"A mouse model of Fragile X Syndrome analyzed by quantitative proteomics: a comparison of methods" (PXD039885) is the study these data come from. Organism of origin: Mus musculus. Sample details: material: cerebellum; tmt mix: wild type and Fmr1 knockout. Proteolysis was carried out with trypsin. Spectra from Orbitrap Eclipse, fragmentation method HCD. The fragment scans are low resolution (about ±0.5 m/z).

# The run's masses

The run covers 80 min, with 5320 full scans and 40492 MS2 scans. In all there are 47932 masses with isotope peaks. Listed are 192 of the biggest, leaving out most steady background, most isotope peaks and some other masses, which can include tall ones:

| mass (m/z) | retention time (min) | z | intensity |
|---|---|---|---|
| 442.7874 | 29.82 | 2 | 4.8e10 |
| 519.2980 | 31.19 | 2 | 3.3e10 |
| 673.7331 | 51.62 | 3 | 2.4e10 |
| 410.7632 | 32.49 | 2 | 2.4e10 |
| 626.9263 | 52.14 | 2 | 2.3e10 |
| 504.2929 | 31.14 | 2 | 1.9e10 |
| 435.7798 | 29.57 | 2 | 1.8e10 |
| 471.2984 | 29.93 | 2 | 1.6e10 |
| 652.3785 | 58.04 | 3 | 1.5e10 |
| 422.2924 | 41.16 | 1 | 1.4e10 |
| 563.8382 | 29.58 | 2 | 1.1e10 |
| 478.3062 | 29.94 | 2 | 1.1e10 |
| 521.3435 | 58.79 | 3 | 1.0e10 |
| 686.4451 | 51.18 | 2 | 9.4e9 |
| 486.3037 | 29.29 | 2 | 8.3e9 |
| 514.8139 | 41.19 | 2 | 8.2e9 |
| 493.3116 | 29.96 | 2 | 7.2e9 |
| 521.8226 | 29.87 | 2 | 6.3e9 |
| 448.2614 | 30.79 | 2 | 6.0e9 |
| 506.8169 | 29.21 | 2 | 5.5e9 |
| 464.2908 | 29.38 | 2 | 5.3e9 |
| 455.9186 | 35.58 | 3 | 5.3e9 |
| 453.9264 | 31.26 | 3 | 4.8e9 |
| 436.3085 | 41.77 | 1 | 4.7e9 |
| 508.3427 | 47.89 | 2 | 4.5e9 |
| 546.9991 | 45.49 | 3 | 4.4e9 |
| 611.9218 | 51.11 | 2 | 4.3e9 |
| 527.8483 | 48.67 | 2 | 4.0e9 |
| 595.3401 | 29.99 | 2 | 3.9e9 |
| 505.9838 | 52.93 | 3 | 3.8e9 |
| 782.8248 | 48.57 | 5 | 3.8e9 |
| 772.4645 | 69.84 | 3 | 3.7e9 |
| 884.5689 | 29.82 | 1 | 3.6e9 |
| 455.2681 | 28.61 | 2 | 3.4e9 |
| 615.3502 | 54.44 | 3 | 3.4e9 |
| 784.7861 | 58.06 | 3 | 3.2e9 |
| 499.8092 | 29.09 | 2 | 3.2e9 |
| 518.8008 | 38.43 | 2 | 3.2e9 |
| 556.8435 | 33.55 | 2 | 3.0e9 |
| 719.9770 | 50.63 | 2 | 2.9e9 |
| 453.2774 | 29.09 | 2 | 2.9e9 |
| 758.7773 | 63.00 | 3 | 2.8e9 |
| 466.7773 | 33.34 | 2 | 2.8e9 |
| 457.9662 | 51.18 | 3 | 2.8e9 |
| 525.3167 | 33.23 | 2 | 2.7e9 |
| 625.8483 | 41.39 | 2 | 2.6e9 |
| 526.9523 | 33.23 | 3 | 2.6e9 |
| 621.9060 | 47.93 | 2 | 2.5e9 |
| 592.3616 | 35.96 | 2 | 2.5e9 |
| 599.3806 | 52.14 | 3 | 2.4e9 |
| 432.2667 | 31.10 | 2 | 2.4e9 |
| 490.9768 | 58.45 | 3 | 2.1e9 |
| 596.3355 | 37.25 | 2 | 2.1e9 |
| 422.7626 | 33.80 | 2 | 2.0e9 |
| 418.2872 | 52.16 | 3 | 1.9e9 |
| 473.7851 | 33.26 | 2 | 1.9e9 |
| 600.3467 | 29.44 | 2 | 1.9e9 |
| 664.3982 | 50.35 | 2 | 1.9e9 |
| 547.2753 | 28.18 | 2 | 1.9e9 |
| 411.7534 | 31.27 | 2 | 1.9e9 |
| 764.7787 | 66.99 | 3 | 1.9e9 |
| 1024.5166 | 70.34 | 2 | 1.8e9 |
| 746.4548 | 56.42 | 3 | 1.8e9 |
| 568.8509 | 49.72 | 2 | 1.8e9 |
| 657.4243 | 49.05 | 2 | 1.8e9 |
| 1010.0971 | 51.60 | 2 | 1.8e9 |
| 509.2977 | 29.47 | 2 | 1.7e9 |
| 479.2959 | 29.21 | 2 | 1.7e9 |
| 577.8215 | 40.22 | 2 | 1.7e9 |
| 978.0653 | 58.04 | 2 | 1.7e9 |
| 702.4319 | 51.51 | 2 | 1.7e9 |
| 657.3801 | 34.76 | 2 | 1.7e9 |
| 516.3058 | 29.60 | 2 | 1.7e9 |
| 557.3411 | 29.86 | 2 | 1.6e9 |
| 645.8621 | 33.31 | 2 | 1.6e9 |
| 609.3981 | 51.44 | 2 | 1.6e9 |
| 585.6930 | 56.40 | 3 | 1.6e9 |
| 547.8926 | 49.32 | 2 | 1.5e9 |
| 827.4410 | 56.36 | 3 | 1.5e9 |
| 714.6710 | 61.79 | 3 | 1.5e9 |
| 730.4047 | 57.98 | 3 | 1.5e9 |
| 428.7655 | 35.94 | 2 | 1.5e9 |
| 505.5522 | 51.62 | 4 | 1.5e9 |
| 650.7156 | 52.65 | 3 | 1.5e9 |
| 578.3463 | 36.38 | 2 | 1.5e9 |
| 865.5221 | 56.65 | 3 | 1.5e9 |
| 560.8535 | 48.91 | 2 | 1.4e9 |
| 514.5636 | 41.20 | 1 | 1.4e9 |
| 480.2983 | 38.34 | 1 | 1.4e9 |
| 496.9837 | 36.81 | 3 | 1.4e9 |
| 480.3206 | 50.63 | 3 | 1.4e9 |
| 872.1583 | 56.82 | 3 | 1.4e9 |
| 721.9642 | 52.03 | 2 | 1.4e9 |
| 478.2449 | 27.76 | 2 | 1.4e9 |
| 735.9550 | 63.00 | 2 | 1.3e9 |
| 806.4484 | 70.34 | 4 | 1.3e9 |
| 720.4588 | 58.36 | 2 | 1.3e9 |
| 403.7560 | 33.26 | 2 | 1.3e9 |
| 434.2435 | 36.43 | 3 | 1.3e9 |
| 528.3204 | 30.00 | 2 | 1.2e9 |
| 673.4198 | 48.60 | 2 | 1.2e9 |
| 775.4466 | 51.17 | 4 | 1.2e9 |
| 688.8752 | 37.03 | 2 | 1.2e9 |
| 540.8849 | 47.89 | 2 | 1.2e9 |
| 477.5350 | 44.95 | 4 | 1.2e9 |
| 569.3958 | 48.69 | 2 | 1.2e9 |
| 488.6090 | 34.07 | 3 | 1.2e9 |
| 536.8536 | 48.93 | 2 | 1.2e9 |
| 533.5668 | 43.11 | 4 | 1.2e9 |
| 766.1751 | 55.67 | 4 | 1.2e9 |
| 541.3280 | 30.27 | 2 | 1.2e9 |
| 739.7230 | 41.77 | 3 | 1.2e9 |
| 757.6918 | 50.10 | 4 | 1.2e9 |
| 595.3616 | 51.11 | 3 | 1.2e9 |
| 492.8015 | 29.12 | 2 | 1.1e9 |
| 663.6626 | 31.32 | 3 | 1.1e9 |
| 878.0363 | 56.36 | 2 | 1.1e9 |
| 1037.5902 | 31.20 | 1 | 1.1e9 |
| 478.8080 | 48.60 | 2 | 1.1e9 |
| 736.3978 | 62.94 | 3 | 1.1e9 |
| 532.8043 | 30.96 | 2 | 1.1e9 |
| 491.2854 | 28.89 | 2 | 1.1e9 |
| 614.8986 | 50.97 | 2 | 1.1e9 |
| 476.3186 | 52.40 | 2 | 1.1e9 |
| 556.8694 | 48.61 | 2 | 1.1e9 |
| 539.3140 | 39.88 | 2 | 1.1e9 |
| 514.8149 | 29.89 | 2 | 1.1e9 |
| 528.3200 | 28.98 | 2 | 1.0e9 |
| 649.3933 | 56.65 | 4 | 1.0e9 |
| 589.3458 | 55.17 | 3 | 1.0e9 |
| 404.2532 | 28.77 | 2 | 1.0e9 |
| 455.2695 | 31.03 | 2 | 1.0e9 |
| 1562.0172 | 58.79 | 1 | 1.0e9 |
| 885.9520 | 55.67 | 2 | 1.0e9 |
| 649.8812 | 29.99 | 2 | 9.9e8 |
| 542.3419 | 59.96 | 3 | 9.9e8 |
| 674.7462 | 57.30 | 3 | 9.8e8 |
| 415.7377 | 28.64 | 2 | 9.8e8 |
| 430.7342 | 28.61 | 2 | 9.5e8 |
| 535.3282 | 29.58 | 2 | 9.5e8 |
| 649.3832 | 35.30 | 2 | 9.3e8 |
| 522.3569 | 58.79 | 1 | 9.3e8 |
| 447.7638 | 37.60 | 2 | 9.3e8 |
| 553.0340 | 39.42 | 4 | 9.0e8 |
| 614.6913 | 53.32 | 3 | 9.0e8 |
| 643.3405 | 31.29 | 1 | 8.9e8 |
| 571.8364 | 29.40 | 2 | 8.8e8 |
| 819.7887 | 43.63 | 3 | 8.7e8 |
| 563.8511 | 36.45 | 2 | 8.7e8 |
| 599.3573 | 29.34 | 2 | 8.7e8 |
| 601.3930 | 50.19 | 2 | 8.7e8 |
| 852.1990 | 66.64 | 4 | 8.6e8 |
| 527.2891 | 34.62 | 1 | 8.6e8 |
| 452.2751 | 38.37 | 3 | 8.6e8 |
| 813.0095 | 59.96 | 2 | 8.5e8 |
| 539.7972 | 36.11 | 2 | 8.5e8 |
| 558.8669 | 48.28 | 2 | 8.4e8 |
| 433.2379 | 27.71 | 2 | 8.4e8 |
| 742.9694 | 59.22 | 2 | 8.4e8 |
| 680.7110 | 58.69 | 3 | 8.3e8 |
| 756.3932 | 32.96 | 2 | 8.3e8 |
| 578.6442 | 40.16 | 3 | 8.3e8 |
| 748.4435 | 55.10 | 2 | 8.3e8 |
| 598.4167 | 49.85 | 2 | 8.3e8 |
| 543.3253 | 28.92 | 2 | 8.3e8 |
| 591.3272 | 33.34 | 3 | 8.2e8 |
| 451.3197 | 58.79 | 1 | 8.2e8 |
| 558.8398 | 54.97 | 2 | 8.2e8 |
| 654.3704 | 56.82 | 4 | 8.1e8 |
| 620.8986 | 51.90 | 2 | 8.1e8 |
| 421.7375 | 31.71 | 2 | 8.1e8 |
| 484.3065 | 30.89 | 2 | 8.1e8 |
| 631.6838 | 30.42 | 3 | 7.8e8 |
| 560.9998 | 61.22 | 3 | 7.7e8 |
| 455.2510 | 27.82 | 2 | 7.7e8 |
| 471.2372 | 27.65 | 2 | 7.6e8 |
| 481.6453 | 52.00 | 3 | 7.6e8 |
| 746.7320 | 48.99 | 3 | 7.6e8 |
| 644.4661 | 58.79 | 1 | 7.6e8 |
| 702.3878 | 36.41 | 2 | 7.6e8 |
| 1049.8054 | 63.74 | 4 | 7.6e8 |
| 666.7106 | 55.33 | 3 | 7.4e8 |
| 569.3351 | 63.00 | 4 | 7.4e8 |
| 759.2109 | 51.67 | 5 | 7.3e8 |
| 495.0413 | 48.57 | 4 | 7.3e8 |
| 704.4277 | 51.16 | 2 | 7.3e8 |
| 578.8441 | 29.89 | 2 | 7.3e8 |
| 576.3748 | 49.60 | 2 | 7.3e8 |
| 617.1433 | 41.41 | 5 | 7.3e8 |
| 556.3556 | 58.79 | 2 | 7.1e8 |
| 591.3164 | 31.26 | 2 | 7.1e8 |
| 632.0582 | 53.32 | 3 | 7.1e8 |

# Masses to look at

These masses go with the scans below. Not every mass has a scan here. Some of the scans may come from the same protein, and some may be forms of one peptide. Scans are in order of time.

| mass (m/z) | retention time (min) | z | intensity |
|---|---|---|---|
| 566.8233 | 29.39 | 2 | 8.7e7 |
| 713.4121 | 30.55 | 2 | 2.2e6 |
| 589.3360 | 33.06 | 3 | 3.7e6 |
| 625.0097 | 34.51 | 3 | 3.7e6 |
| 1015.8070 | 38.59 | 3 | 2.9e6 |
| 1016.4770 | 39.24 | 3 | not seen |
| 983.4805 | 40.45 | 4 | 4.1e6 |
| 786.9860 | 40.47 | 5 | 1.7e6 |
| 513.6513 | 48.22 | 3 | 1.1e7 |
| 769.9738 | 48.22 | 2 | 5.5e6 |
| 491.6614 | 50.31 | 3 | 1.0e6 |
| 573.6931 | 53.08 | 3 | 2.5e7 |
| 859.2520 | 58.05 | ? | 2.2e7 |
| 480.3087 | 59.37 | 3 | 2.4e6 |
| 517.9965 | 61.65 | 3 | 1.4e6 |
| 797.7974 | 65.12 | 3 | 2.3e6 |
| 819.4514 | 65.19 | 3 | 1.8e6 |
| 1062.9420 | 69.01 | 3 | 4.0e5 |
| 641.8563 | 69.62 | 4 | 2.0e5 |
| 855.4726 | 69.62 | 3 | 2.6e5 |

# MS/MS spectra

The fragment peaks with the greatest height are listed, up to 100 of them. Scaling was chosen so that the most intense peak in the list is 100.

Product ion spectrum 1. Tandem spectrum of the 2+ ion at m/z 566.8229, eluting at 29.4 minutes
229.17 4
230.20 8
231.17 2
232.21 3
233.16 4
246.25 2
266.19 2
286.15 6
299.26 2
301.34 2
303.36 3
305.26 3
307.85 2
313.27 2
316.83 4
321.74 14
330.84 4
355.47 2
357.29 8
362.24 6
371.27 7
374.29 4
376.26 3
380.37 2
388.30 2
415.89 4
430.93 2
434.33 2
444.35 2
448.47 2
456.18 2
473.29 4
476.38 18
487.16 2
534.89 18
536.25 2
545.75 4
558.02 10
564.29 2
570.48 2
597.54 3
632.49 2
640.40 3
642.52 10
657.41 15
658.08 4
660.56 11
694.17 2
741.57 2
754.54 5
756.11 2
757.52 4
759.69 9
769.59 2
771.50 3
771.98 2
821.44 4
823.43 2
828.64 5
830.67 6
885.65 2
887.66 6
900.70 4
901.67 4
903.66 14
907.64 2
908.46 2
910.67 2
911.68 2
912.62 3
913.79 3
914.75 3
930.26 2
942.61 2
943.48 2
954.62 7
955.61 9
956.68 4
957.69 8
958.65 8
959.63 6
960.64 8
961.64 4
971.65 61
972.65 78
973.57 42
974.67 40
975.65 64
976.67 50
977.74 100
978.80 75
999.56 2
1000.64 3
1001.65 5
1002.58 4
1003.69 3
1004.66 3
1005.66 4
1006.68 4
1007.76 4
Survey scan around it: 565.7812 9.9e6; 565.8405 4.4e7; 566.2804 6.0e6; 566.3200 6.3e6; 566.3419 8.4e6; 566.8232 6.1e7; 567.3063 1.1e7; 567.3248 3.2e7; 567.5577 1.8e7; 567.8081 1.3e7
Ions assigned: 303.36 [y3], 374.29 [y4], 473.29 [y5], 657.41 [y7], 771.50 [y8], 362.24 [b1], 476.38 [b2], 660.56 [b4], 759.69 [b5], 830.67 [b6], 887.66 [b7], 958.65 [b8], 357.29 [y4-NH3], 640.40 [y7-NH3], 754.54 [y8-NH3], 642.52 [b4-H2O], 448.47 [a2], 558.02 [precursor-H2O++]
Peptide matches: {"(tmtpro)-GNPSVAGAR": "90%"}

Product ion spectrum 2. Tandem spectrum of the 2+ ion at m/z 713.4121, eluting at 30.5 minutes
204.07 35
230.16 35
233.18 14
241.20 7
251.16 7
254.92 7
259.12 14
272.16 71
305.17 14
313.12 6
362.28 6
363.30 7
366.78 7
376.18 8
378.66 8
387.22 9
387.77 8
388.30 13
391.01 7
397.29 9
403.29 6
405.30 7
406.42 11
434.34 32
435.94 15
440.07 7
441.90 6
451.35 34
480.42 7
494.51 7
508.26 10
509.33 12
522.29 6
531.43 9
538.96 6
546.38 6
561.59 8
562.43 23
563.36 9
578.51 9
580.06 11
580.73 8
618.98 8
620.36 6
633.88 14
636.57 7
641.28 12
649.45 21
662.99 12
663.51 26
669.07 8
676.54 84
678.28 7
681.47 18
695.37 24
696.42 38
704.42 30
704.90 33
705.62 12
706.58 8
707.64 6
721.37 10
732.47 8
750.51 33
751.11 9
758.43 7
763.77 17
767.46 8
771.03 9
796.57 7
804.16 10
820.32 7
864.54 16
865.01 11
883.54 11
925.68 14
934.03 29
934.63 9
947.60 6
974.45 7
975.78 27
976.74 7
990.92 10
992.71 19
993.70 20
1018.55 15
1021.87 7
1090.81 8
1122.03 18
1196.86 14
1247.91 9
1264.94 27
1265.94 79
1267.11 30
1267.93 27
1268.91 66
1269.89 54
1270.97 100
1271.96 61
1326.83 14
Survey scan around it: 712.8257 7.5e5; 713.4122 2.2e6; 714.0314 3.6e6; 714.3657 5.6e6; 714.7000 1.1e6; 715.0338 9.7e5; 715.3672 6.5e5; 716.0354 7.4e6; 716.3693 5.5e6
Ions assigned: 451.35 [y1], 676.54 [y3], 864.54 [y5], 992.71 [y6], 434.34 [b1], 562.43 [b2], 663.51 [b3], 750.51 [b4], 732.47 [b4-H2O], 406.42 [a1], 947.60 [a6], 704.90 [precursor-H2O++], 563.36 [b2 M+1]
Peptide matches: {"(tmtpro)-EQTSPQK(tmtpro)": "90%"}

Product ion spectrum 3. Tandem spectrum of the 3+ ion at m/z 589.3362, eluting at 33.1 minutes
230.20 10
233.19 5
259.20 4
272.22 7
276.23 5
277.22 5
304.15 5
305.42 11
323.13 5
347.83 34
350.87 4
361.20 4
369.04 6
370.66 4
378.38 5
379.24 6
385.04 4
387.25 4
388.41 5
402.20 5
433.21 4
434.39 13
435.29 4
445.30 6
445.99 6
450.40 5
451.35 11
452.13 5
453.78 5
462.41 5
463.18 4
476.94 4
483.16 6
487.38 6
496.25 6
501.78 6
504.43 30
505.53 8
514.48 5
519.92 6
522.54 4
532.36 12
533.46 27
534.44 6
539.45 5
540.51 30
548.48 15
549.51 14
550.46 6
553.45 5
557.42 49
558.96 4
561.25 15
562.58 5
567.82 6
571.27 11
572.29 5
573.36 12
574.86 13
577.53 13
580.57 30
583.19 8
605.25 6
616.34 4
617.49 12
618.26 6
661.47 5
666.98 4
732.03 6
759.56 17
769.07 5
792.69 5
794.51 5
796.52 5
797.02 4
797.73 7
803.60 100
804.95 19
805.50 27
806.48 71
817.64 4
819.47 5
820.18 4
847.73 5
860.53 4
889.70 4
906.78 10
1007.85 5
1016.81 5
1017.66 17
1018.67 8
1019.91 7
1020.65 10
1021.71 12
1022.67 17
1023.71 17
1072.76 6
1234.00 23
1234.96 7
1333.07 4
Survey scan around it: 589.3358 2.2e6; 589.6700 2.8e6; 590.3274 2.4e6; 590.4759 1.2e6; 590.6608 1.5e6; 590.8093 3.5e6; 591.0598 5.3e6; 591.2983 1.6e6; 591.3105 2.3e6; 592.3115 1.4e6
Ions assigned: 347.83 [y3++], 906.78 [y5], 504.43 [y6++], 1234.00 [y8], 617.49 [y8++], 666.98 [y9++], 434.39 [b1], 533.46 [b2], 759.56 [b4], 860.53 [b5], 1072.76 [b7], 580.57 [b8++], 796.52 [b9++], 435.29 [b1 M+1], 534.44 [b2 M+1], 1234.96 [y8 M+1]
Peptide matches: {"(tmtpro)-EVPETPDSK(tmtpro)R": "99%"}

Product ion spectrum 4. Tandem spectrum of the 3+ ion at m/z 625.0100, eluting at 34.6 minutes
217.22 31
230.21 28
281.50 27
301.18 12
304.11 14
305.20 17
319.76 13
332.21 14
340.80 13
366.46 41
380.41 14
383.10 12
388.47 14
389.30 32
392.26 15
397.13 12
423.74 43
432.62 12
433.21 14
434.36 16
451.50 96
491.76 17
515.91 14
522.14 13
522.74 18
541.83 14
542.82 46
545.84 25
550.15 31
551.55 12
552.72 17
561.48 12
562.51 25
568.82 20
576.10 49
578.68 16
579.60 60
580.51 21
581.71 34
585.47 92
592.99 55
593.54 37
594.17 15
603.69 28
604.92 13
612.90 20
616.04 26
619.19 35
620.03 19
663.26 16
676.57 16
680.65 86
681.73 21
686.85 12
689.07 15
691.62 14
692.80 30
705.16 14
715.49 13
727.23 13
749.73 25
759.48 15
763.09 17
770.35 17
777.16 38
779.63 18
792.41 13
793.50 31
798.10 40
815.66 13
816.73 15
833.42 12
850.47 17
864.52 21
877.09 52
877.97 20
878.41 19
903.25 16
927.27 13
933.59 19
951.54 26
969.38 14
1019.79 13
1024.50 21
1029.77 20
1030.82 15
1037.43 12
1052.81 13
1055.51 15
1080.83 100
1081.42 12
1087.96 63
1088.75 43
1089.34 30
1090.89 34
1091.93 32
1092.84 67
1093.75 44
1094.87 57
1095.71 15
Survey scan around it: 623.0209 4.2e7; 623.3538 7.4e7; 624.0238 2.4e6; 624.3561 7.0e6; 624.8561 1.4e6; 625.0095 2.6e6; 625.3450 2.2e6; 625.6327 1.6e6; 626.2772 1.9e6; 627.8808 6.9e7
Ions assigned: 451.50 [y1], 579.60 [y2], 680.65 [y3], 793.50 [y4], 692.80 [y10++], 676.57 [b4], 864.52 [b6], 951.54 [b7], 1080.83 [b8], 561.48 [y2-H2O], 580.51 [y2 M+1], 681.73 [y3 M+1]
Peptide matches: {"(tmtpro)-GQEGTSSEITQK(tmtpro)": "99%"}

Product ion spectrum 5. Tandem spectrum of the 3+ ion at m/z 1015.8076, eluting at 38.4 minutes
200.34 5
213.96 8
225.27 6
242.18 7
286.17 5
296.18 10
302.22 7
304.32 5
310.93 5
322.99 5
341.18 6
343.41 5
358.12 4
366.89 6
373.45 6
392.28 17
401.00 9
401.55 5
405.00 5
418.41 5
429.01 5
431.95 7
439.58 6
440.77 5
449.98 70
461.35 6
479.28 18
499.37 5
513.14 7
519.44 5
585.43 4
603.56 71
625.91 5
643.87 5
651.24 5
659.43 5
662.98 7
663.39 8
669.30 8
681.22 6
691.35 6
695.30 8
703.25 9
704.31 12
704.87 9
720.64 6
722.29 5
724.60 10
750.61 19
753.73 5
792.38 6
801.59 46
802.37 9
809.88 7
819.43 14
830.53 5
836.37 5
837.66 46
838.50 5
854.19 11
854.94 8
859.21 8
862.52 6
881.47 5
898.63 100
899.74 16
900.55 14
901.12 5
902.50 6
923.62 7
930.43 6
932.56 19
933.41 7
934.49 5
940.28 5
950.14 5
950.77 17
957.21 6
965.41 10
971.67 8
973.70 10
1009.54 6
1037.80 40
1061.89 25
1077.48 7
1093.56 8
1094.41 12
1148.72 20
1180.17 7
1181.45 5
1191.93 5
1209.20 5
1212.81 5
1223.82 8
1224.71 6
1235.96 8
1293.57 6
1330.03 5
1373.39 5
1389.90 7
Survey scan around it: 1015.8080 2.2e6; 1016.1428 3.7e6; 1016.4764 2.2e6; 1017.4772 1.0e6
Ions assigned: 304.32 [y2], 603.56 [y5], 704.31 [y6], 801.59 [y7], 898.63 [y8], 449.98 [y8++], 1061.89 [y9], 392.28 [b1], 479.28 [b2], 663.39 [b4], 750.61 [b5], 837.66 [b6], 950.77 [b7], 1037.80 [b8], 1191.93 [b10], 585.43 [y5-H2O], 932.56 [b7-H2O], 1148.72 [y10 or y23++], 838.50 [b6 M+1], 899.74 [y8 M+1], 933.41 [b7-H2O M+1]
Peptide matches: {"(tmtpro)-SSPSSSLSPGSGGTDSDSSYPPTPTTER": "99%"}

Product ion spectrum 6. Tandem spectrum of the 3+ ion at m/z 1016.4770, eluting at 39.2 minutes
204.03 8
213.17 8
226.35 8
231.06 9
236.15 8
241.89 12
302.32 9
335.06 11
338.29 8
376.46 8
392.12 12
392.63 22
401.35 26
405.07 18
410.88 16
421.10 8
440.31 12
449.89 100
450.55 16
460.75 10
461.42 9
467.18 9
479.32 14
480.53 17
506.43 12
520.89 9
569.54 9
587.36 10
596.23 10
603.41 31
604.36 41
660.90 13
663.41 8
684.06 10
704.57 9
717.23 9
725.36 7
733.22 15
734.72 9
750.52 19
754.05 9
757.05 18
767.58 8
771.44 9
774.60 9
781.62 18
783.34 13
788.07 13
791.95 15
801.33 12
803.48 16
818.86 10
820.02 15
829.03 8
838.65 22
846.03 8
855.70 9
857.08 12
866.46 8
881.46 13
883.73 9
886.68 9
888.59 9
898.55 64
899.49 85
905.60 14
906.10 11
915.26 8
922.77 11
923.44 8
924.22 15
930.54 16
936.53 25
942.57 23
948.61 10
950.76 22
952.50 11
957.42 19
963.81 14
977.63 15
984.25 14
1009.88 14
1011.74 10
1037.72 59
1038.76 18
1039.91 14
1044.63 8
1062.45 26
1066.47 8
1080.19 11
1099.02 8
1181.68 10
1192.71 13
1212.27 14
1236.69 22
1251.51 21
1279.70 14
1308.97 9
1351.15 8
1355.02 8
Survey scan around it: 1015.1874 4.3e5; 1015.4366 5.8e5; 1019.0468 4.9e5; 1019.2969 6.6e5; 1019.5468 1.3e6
Ions assigned: 506.43 [y4], 603.41 [y5], 704.57 [y6], 801.33 [y7], 898.55 [y8], 449.89 [y8++], 479.32 [b2], 663.41 [b4], 750.52 [b5], 950.76 [b7], 1037.72 [b8], 906.10 [b17++], 1044.63 [y9-NH3], 461.42 [b2-H2O], 1038.76 [b8 M+1]
Peptide matches: {"(tmtpro)-SSPSSSLSPGSGGTDSDSSYPPTPTTER isolated at M+2": "90%"}

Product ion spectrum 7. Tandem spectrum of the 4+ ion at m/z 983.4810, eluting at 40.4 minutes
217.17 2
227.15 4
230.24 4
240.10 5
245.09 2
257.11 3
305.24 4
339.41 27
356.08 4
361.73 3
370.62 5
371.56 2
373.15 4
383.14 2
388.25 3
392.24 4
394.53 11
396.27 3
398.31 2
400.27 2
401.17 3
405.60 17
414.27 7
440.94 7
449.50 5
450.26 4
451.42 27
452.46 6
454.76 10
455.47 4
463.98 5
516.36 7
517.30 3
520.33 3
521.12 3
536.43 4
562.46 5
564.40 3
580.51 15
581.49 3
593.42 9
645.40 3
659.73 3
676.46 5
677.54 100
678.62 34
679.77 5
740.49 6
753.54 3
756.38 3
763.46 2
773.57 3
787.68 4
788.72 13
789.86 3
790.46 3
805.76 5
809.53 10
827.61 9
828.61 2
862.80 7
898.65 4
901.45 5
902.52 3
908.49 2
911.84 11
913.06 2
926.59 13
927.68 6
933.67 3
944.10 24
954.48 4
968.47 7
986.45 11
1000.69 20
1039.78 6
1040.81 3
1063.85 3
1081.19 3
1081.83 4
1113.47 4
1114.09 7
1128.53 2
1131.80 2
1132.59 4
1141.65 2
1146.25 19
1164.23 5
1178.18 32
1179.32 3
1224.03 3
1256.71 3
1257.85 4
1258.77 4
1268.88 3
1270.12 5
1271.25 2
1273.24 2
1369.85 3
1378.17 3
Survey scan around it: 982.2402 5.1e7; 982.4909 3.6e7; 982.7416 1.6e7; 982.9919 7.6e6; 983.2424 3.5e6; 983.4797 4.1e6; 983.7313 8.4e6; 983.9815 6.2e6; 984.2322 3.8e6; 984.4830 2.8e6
Ions assigned: 451.42 [y1], 580.51 [y2], 677.54 [y3], 339.41 [y3++], 933.67 [y5], 449.50 [b2], 536.43 [b3], 593.42 [b4], 740.49 [b5], 827.61 [b6], 926.59 [b7], 562.46 [y2-H2O], 809.53 [b6-H2O], 452.46 [y1 M+1], 581.49 [y2 M+1], 678.62 [y3 M+1], 828.61 [b6 M+1], 927.68 [b7 M+1]
Peptide matches: {"(tmtpro)-SGSGM(ox)SVISSSSVDQRLPEEPSSEDEQQPEK(tmtpro)": "99%"}

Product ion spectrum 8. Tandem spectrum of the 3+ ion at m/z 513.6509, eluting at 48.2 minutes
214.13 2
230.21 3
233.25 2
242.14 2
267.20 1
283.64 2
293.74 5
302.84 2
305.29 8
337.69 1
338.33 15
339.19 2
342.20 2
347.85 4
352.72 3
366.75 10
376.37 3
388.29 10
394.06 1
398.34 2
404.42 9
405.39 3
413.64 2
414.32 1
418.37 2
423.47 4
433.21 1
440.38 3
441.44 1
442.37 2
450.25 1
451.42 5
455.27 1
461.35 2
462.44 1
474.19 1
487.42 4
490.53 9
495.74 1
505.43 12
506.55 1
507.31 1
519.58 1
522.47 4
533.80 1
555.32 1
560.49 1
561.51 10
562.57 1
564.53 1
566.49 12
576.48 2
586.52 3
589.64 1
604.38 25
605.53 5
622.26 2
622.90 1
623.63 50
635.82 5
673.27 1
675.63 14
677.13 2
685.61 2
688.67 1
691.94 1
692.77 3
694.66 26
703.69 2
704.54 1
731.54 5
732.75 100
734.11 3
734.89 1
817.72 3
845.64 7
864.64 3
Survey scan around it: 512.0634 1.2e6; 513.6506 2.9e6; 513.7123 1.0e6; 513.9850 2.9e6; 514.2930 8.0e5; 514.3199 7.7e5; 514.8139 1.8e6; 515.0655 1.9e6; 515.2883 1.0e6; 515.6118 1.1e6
Ions assigned: 566.49 [y2], 623.63 [y3], 347.85 [y4++], 864.64 [y6], 505.43 [b2], 604.38 [b3], 675.63 [b4], 338.33 [b4++], 732.75 [b5], 366.75 [b5++], 845.64 [b6], 423.47 [b6++], 586.52 [b3-H2O], 376.37 [a1], 576.48 [a3], 404.42 [b1 or y5++], 694.66 [y4 or b9-H2O++], 506.55 [b2 M+1]
Peptide matches: {"(tmtpro)-VTVAGLAGK(tmtpro)D": "99%"}

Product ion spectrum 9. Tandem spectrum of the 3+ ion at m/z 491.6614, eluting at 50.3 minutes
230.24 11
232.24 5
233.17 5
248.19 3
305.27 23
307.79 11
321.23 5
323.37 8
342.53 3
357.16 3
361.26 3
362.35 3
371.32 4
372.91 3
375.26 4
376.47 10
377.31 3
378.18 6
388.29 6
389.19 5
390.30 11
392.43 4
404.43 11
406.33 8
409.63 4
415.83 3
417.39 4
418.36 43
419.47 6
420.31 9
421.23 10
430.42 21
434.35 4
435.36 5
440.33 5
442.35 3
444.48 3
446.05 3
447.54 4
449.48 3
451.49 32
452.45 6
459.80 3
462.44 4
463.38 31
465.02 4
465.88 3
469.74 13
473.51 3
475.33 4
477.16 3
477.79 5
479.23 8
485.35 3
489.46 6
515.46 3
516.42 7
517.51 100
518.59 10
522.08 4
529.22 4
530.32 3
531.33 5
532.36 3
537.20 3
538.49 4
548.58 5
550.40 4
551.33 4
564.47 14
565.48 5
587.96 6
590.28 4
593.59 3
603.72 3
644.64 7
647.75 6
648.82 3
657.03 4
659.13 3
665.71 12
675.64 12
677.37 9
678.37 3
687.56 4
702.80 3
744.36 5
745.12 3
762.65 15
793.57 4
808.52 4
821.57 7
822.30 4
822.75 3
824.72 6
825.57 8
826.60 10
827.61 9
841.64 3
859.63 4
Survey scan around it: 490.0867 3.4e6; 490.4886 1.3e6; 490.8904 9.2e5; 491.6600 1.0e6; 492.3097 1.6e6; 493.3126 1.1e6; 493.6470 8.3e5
Ions assigned: 451.49 [y1], 564.47 [y2], 665.71 [y3], 762.65 [y4], 859.63 [y5], 430.42 [y5++], 479.23 [y6++], 418.36 [b1], 517.51 [b2], 390.30 [a1], 419.47 [b1 M+1], 452.45 [y1 M+1], 518.59 [b2 M+1], 565.48 [y2 M+1]
Peptide matches: {"(tmtpro)-IVPPPTLK(tmtpro)": "99%"}

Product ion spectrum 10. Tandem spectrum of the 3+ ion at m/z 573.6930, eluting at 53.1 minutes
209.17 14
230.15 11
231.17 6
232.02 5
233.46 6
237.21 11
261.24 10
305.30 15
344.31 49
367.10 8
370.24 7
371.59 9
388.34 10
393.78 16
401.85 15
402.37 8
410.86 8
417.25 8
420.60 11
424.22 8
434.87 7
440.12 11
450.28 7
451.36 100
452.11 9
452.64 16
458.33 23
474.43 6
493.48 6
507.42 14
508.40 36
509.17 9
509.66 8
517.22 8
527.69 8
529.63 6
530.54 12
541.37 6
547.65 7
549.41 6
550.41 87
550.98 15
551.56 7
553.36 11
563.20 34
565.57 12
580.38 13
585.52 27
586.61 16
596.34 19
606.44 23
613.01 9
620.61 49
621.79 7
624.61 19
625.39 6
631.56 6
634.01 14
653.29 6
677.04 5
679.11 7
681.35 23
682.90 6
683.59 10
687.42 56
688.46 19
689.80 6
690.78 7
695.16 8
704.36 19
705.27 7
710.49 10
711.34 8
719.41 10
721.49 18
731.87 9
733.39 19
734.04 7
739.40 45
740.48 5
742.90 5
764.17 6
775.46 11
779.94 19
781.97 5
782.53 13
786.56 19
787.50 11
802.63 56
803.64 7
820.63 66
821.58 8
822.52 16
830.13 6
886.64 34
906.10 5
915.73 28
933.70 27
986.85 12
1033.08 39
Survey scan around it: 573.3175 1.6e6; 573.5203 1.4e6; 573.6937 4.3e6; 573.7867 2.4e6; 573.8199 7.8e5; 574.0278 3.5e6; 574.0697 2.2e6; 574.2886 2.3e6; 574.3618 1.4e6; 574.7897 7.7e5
Ions assigned: 451.36 [y1], 550.41 [y2], 687.42 [y3], 344.31 [y3++], 786.56 [y4], 450.28 [y5++], 986.85 [y6], 507.42 [b2], 620.61 [b3], 733.39 [b4], 820.63 [b5], 410.86 [b5++], 933.70 [b6], 585.52 [b8++], 621.79 [b3 M+1], 688.46 [y3 M+1], 787.50 [y4 M+1], 821.58 [b5 M+1]
Peptide matches: {"(tmtpro)-DSILSIVHVK(tmtpro)": "99%"}

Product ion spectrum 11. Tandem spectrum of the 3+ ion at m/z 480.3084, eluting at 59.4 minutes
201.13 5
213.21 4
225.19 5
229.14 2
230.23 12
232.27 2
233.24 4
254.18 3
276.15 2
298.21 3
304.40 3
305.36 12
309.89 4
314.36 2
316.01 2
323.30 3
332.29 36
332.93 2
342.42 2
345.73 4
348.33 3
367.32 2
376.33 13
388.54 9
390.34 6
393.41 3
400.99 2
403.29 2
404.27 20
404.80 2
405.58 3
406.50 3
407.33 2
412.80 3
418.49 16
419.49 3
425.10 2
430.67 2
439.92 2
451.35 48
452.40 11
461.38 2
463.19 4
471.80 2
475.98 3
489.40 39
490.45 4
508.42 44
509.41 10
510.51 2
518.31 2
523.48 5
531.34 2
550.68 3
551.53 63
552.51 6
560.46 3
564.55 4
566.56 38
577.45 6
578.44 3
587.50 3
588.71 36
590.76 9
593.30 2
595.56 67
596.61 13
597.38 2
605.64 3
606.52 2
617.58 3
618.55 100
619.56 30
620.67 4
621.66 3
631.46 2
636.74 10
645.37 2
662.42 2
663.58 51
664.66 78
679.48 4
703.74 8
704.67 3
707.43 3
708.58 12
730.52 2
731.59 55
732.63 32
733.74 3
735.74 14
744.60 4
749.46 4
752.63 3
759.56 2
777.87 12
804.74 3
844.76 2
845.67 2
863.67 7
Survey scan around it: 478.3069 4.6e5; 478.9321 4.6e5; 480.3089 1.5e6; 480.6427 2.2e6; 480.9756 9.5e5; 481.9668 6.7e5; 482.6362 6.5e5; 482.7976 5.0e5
Ions assigned: 451.35 [y1], 508.42 [y2], 595.56 [y3], 708.58 [y4], 418.49 [b1], 489.40 [b2], 618.55 [b3], 731.59 [b4], 844.76 [b5], 419.49 [b1 M+1], 452.40 [y1 M+1], 509.41 [y2 M+1], 596.61 [y3 M+1], 619.56 [b3 M+1], 732.63 [b4 M+1]
Peptide matches: {"(tmtpro)-LAELLSGK(tmtpro)": "99%"}

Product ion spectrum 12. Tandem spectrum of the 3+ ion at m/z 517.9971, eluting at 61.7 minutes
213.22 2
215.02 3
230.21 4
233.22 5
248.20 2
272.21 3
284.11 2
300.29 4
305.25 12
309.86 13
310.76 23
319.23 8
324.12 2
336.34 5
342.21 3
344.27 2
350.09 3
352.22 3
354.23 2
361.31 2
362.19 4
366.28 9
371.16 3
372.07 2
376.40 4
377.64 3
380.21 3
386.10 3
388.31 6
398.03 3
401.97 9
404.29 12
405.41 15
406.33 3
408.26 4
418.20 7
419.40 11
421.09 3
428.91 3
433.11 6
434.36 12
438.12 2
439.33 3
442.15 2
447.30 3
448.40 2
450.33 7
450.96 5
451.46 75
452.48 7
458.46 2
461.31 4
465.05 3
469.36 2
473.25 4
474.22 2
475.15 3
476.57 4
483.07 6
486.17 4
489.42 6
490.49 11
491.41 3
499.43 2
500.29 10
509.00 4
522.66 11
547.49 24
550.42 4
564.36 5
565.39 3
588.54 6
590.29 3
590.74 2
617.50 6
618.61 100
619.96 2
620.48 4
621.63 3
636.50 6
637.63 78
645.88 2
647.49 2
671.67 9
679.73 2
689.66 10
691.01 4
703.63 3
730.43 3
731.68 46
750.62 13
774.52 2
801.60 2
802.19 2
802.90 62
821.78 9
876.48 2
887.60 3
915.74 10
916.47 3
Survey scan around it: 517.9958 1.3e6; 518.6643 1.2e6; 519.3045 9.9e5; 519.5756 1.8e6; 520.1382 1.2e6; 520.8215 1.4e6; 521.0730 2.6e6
Ions assigned: 451.46 [y1], 637.63 [y2], 750.62 [y3], 821.78 [y4], 434.36 [b1], 547.49 [b2], 618.61 [b3], 309.86 [b3++], 731.68 [b4], 366.28 [b4++], 802.90 [b5], 401.97 [b5++], 915.74 [b6], 452.48 [y1 M+1]
Peptide matches: {"(tmtpro)-EIAIALWK(tmtpro)": "99%"}

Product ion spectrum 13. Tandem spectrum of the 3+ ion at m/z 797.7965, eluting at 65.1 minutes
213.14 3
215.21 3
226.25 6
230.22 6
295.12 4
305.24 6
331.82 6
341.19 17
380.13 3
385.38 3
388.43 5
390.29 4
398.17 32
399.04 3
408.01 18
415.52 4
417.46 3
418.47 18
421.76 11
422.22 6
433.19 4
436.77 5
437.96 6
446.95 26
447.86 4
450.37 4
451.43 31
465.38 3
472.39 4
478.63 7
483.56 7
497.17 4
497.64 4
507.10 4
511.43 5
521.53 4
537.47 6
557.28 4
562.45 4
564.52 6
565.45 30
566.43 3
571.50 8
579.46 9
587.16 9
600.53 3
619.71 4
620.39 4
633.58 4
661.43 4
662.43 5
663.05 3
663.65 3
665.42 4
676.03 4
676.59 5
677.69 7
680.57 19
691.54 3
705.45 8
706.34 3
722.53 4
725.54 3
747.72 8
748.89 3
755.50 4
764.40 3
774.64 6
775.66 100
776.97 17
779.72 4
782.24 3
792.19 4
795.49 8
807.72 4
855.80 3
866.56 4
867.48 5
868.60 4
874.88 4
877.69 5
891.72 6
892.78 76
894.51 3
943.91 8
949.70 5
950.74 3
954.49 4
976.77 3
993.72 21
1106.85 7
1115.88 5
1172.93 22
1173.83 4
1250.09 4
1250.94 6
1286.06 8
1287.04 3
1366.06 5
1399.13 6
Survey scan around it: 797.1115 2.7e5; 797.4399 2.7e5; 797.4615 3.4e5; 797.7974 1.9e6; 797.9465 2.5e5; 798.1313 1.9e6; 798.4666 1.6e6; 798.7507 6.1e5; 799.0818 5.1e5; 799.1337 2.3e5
Ions assigned: 451.43 [y1], 579.46 [y2], 680.57 [y3], 341.19 [y3++], 795.49 [y4], 398.17 [y4++], 892.78 [y5], 446.95 [y5++], 993.72 [y6], 1106.85 [y7], 418.47 [b1], 565.45 [b2], 775.66 [b4], 943.91 [b6], 1115.88 [b8], 1172.93 [b9], 587.16 [b9++], 1399.13 [b11], 566.43 [b2 M+1], 1173.83 [b9 M+1]
Peptide matches: {"(tmtpro)-IFPLPAGDGLLTPDTQK(tmtpro)": "99%"}

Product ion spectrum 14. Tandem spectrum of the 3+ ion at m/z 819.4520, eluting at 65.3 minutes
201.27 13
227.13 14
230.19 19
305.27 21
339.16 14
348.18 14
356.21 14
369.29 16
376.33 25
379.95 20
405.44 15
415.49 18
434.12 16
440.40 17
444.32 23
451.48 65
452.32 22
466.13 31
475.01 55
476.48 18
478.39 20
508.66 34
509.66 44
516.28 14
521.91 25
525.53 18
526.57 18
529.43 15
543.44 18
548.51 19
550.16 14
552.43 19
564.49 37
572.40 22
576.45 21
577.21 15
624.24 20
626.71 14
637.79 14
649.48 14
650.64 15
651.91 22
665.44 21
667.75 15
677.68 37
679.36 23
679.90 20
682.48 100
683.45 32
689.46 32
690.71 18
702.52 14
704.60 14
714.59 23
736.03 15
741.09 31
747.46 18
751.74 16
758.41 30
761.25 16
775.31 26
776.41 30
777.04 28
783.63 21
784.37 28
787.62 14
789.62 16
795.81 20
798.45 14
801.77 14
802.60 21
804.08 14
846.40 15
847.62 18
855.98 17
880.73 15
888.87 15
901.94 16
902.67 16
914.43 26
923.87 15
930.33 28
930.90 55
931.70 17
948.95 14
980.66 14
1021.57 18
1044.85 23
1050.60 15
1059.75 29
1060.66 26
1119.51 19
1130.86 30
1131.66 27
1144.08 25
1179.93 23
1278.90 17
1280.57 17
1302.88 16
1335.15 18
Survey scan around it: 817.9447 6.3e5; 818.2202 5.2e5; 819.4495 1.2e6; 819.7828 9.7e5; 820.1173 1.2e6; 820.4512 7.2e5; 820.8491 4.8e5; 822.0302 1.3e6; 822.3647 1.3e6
Ions assigned: 682.48 [y6], 783.63 [y7], 466.13 [y8++], 1059.75 [y9], 1130.86 [y10], 576.45 [b3], 689.46 [b4], 776.41 [b5], 847.62 [b6], 475.01 [b7++], 548.51 [a3], 683.45 [y6 M+1]
Peptide matches: {"(tmtpro)-SLALSATSSGFAEFTPPSILR": "98%"}

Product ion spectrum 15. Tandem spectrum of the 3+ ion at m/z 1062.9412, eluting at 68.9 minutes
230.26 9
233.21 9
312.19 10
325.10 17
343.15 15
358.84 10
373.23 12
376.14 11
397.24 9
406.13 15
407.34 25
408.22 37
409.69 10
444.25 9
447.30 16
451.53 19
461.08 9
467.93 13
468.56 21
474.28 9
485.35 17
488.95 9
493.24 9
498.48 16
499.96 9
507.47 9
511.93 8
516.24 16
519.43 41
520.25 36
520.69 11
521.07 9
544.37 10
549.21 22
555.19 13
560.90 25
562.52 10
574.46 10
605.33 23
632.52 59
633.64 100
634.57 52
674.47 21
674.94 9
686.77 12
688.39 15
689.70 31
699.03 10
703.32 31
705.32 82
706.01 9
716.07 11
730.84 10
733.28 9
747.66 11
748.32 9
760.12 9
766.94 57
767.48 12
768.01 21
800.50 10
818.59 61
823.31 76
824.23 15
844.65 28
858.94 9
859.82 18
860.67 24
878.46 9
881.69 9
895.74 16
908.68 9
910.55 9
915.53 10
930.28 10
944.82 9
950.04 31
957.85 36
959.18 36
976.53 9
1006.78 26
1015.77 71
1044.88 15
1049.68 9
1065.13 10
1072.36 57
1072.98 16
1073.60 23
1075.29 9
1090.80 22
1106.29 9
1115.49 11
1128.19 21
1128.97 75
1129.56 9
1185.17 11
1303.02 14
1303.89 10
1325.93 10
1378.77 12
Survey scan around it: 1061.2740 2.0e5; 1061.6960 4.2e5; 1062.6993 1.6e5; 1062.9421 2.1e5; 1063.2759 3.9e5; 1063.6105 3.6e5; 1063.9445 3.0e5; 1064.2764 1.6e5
Ions assigned: 507.47 [y5], 705.32 [y7], 1044.88 [y10], 447.30 [b2], 689.70 [b4], 703.32 [b8++], 766.94 [b9++], 959.18 [b13++], 1015.77 [b14++], 1072.36 [b15++], 1128.97 [b16++], 688.39 [y7-NH3], 800.50 [y8-H2O or b5-H2O], 818.59 [y8 or b5], 915.53 [b6 or b12++], 1185.17 [y20++ or b17++]
Peptide matches: {"(tmtpro)-AALEEPK(tmtpro)GQIPSSLLLLLPTGSTEN": "99%"}

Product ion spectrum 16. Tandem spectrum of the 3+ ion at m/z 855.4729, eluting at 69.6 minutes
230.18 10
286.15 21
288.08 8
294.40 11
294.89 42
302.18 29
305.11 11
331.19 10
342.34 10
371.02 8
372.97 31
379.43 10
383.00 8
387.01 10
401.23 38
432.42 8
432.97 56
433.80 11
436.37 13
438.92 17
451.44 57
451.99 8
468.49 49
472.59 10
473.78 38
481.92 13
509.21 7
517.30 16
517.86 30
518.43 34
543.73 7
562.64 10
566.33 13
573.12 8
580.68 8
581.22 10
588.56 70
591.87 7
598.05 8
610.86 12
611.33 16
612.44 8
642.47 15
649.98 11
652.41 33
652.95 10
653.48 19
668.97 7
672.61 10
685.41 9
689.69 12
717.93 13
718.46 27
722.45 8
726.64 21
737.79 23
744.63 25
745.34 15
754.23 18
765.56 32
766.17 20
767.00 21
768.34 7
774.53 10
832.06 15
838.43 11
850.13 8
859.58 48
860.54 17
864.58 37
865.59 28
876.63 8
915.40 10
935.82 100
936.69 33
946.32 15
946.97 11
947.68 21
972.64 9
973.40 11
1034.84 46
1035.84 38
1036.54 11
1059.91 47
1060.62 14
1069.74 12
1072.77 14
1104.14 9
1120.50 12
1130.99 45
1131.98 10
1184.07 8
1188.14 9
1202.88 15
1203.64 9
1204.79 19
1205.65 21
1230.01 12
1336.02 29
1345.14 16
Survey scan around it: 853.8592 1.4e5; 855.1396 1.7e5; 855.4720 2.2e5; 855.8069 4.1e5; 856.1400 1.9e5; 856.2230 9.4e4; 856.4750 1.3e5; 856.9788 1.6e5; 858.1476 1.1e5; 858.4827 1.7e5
Ions assigned: 451.44 [y1], 588.56 [y2], 294.89 [y2++], 744.63 [y4], 372.97 [y4++], 859.58 [y5], 1059.91 [y7], 1130.99 [y8], 1230.01 [y9], 766.17 [y11++], 436.37 [b1], 652.41 [b3], 765.56 [b4], 864.58 [b5], 935.82 [b6], 1034.84 [b7], 1336.02 [b9], 726.64 [y4-H2O], 1202.88 [b8-H2O], 860.54 [y5 M+1], 936.69 [b6 M+1], 1035.84 [b7 M+1], 1131.98 [y8 M+1]
Peptide matches: {"(tmtpro)-MTDLVAVWDVALSDGVHK(tmtpro)": "99%"}

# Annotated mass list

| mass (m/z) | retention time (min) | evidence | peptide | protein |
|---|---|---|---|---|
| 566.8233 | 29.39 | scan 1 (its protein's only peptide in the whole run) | (tmtpro)-GNPSVAGAR | Map6d1 (rests on one peptide) |
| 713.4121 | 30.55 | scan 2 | (tmtpro)-EQTSPQK(tmtpro) | Ahctf1 |
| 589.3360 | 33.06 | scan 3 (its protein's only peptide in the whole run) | (tmtpro)-EVPETPDSK(tmtpro)R | Htatsf1 (rests on one peptide) |
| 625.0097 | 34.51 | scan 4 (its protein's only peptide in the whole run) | (tmtpro)-GQEGTSSEITQK(tmtpro) | Cenpc (rests on one peptide) |
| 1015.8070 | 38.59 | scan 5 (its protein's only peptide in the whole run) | (tmtpro)-SSPSSSLSPGSGGTDSDSSYPPTPTTER | Clmn (rests on one peptide) |
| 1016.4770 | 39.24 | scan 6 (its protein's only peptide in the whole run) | (tmtpro)-SSPSSSLSPGSGGTDSDSSYPPTPTTER isolated at M+2 | Clmn (rests on one peptide) |
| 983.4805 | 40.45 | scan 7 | (tmtpro)-SGSGM(ox)SVISSSSVDQRLPEEPSSEDEQQPEK(tmtpro) | Itsn1 |
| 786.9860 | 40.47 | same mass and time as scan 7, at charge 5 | (tmtpro)-SGSGM(ox)SVISSSSVDQRLPEEPSSEDEQQPEK(tmtpro) | Itsn1 |
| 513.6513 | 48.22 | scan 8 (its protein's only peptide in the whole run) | (tmtpro)-VTVAGLAGK(tmtpro)D | Park7 (rests on one peptide) |
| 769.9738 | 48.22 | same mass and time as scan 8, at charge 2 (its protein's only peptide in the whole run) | (tmtpro)-VTVAGLAGK(tmtpro)D | Park7 (rests on one peptide) |
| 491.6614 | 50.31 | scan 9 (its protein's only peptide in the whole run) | (tmtpro)-IVPPPTLK(tmtpro) | Tox4 (rests on one peptide) |
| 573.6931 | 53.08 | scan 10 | (tmtpro)-DSILSIVHVK(tmtpro) | Spag9 |
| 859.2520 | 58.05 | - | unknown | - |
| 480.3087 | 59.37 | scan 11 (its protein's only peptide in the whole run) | (tmtpro)-LAELLSGK(tmtpro) | Capn15 (rests on one peptide) |
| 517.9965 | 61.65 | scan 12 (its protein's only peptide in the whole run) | (tmtpro)-EIAIALWK(tmtpro) | Dcun1d3 (rests on one peptide) |
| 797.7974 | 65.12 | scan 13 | (tmtpro)-IFPLPAGDGLLTPDTQK(tmtpro) | Spag9 |
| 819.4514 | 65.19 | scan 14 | (tmtpro)-SLALSATSSGFAEFTPPSILR | Ahctf1 |
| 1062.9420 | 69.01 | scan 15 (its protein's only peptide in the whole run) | (tmtpro)-AALEEPK(tmtpro)GQIPSSLLLLLPTGSTEN | Atxn2 (rests on one peptide) |
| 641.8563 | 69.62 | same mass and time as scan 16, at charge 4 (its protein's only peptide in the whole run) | (tmtpro)-MTDLVAVWDVALSDGVHK(tmtpro) | Faim (rests on one peptide) |
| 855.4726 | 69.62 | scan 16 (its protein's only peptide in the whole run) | (tmtpro)-MTDLVAVWDVALSDGVHK(tmtpro) | Faim (rests on one peptide) |

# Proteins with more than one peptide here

- Scans 2 and 14: 2 peptides of Protein ELYS (Ahctf1, Q8CJF7). These scans cover residues 1184-1204 and 1977-1983 of its 2243 residues.
- Scans 10 and 13: 2 peptides of C-Jun-amino-terminal kinase-interacting protein 4 (Spag9, Q58A65). These scans cover residues 206-222 and 1001-1010 of its 1321 residues.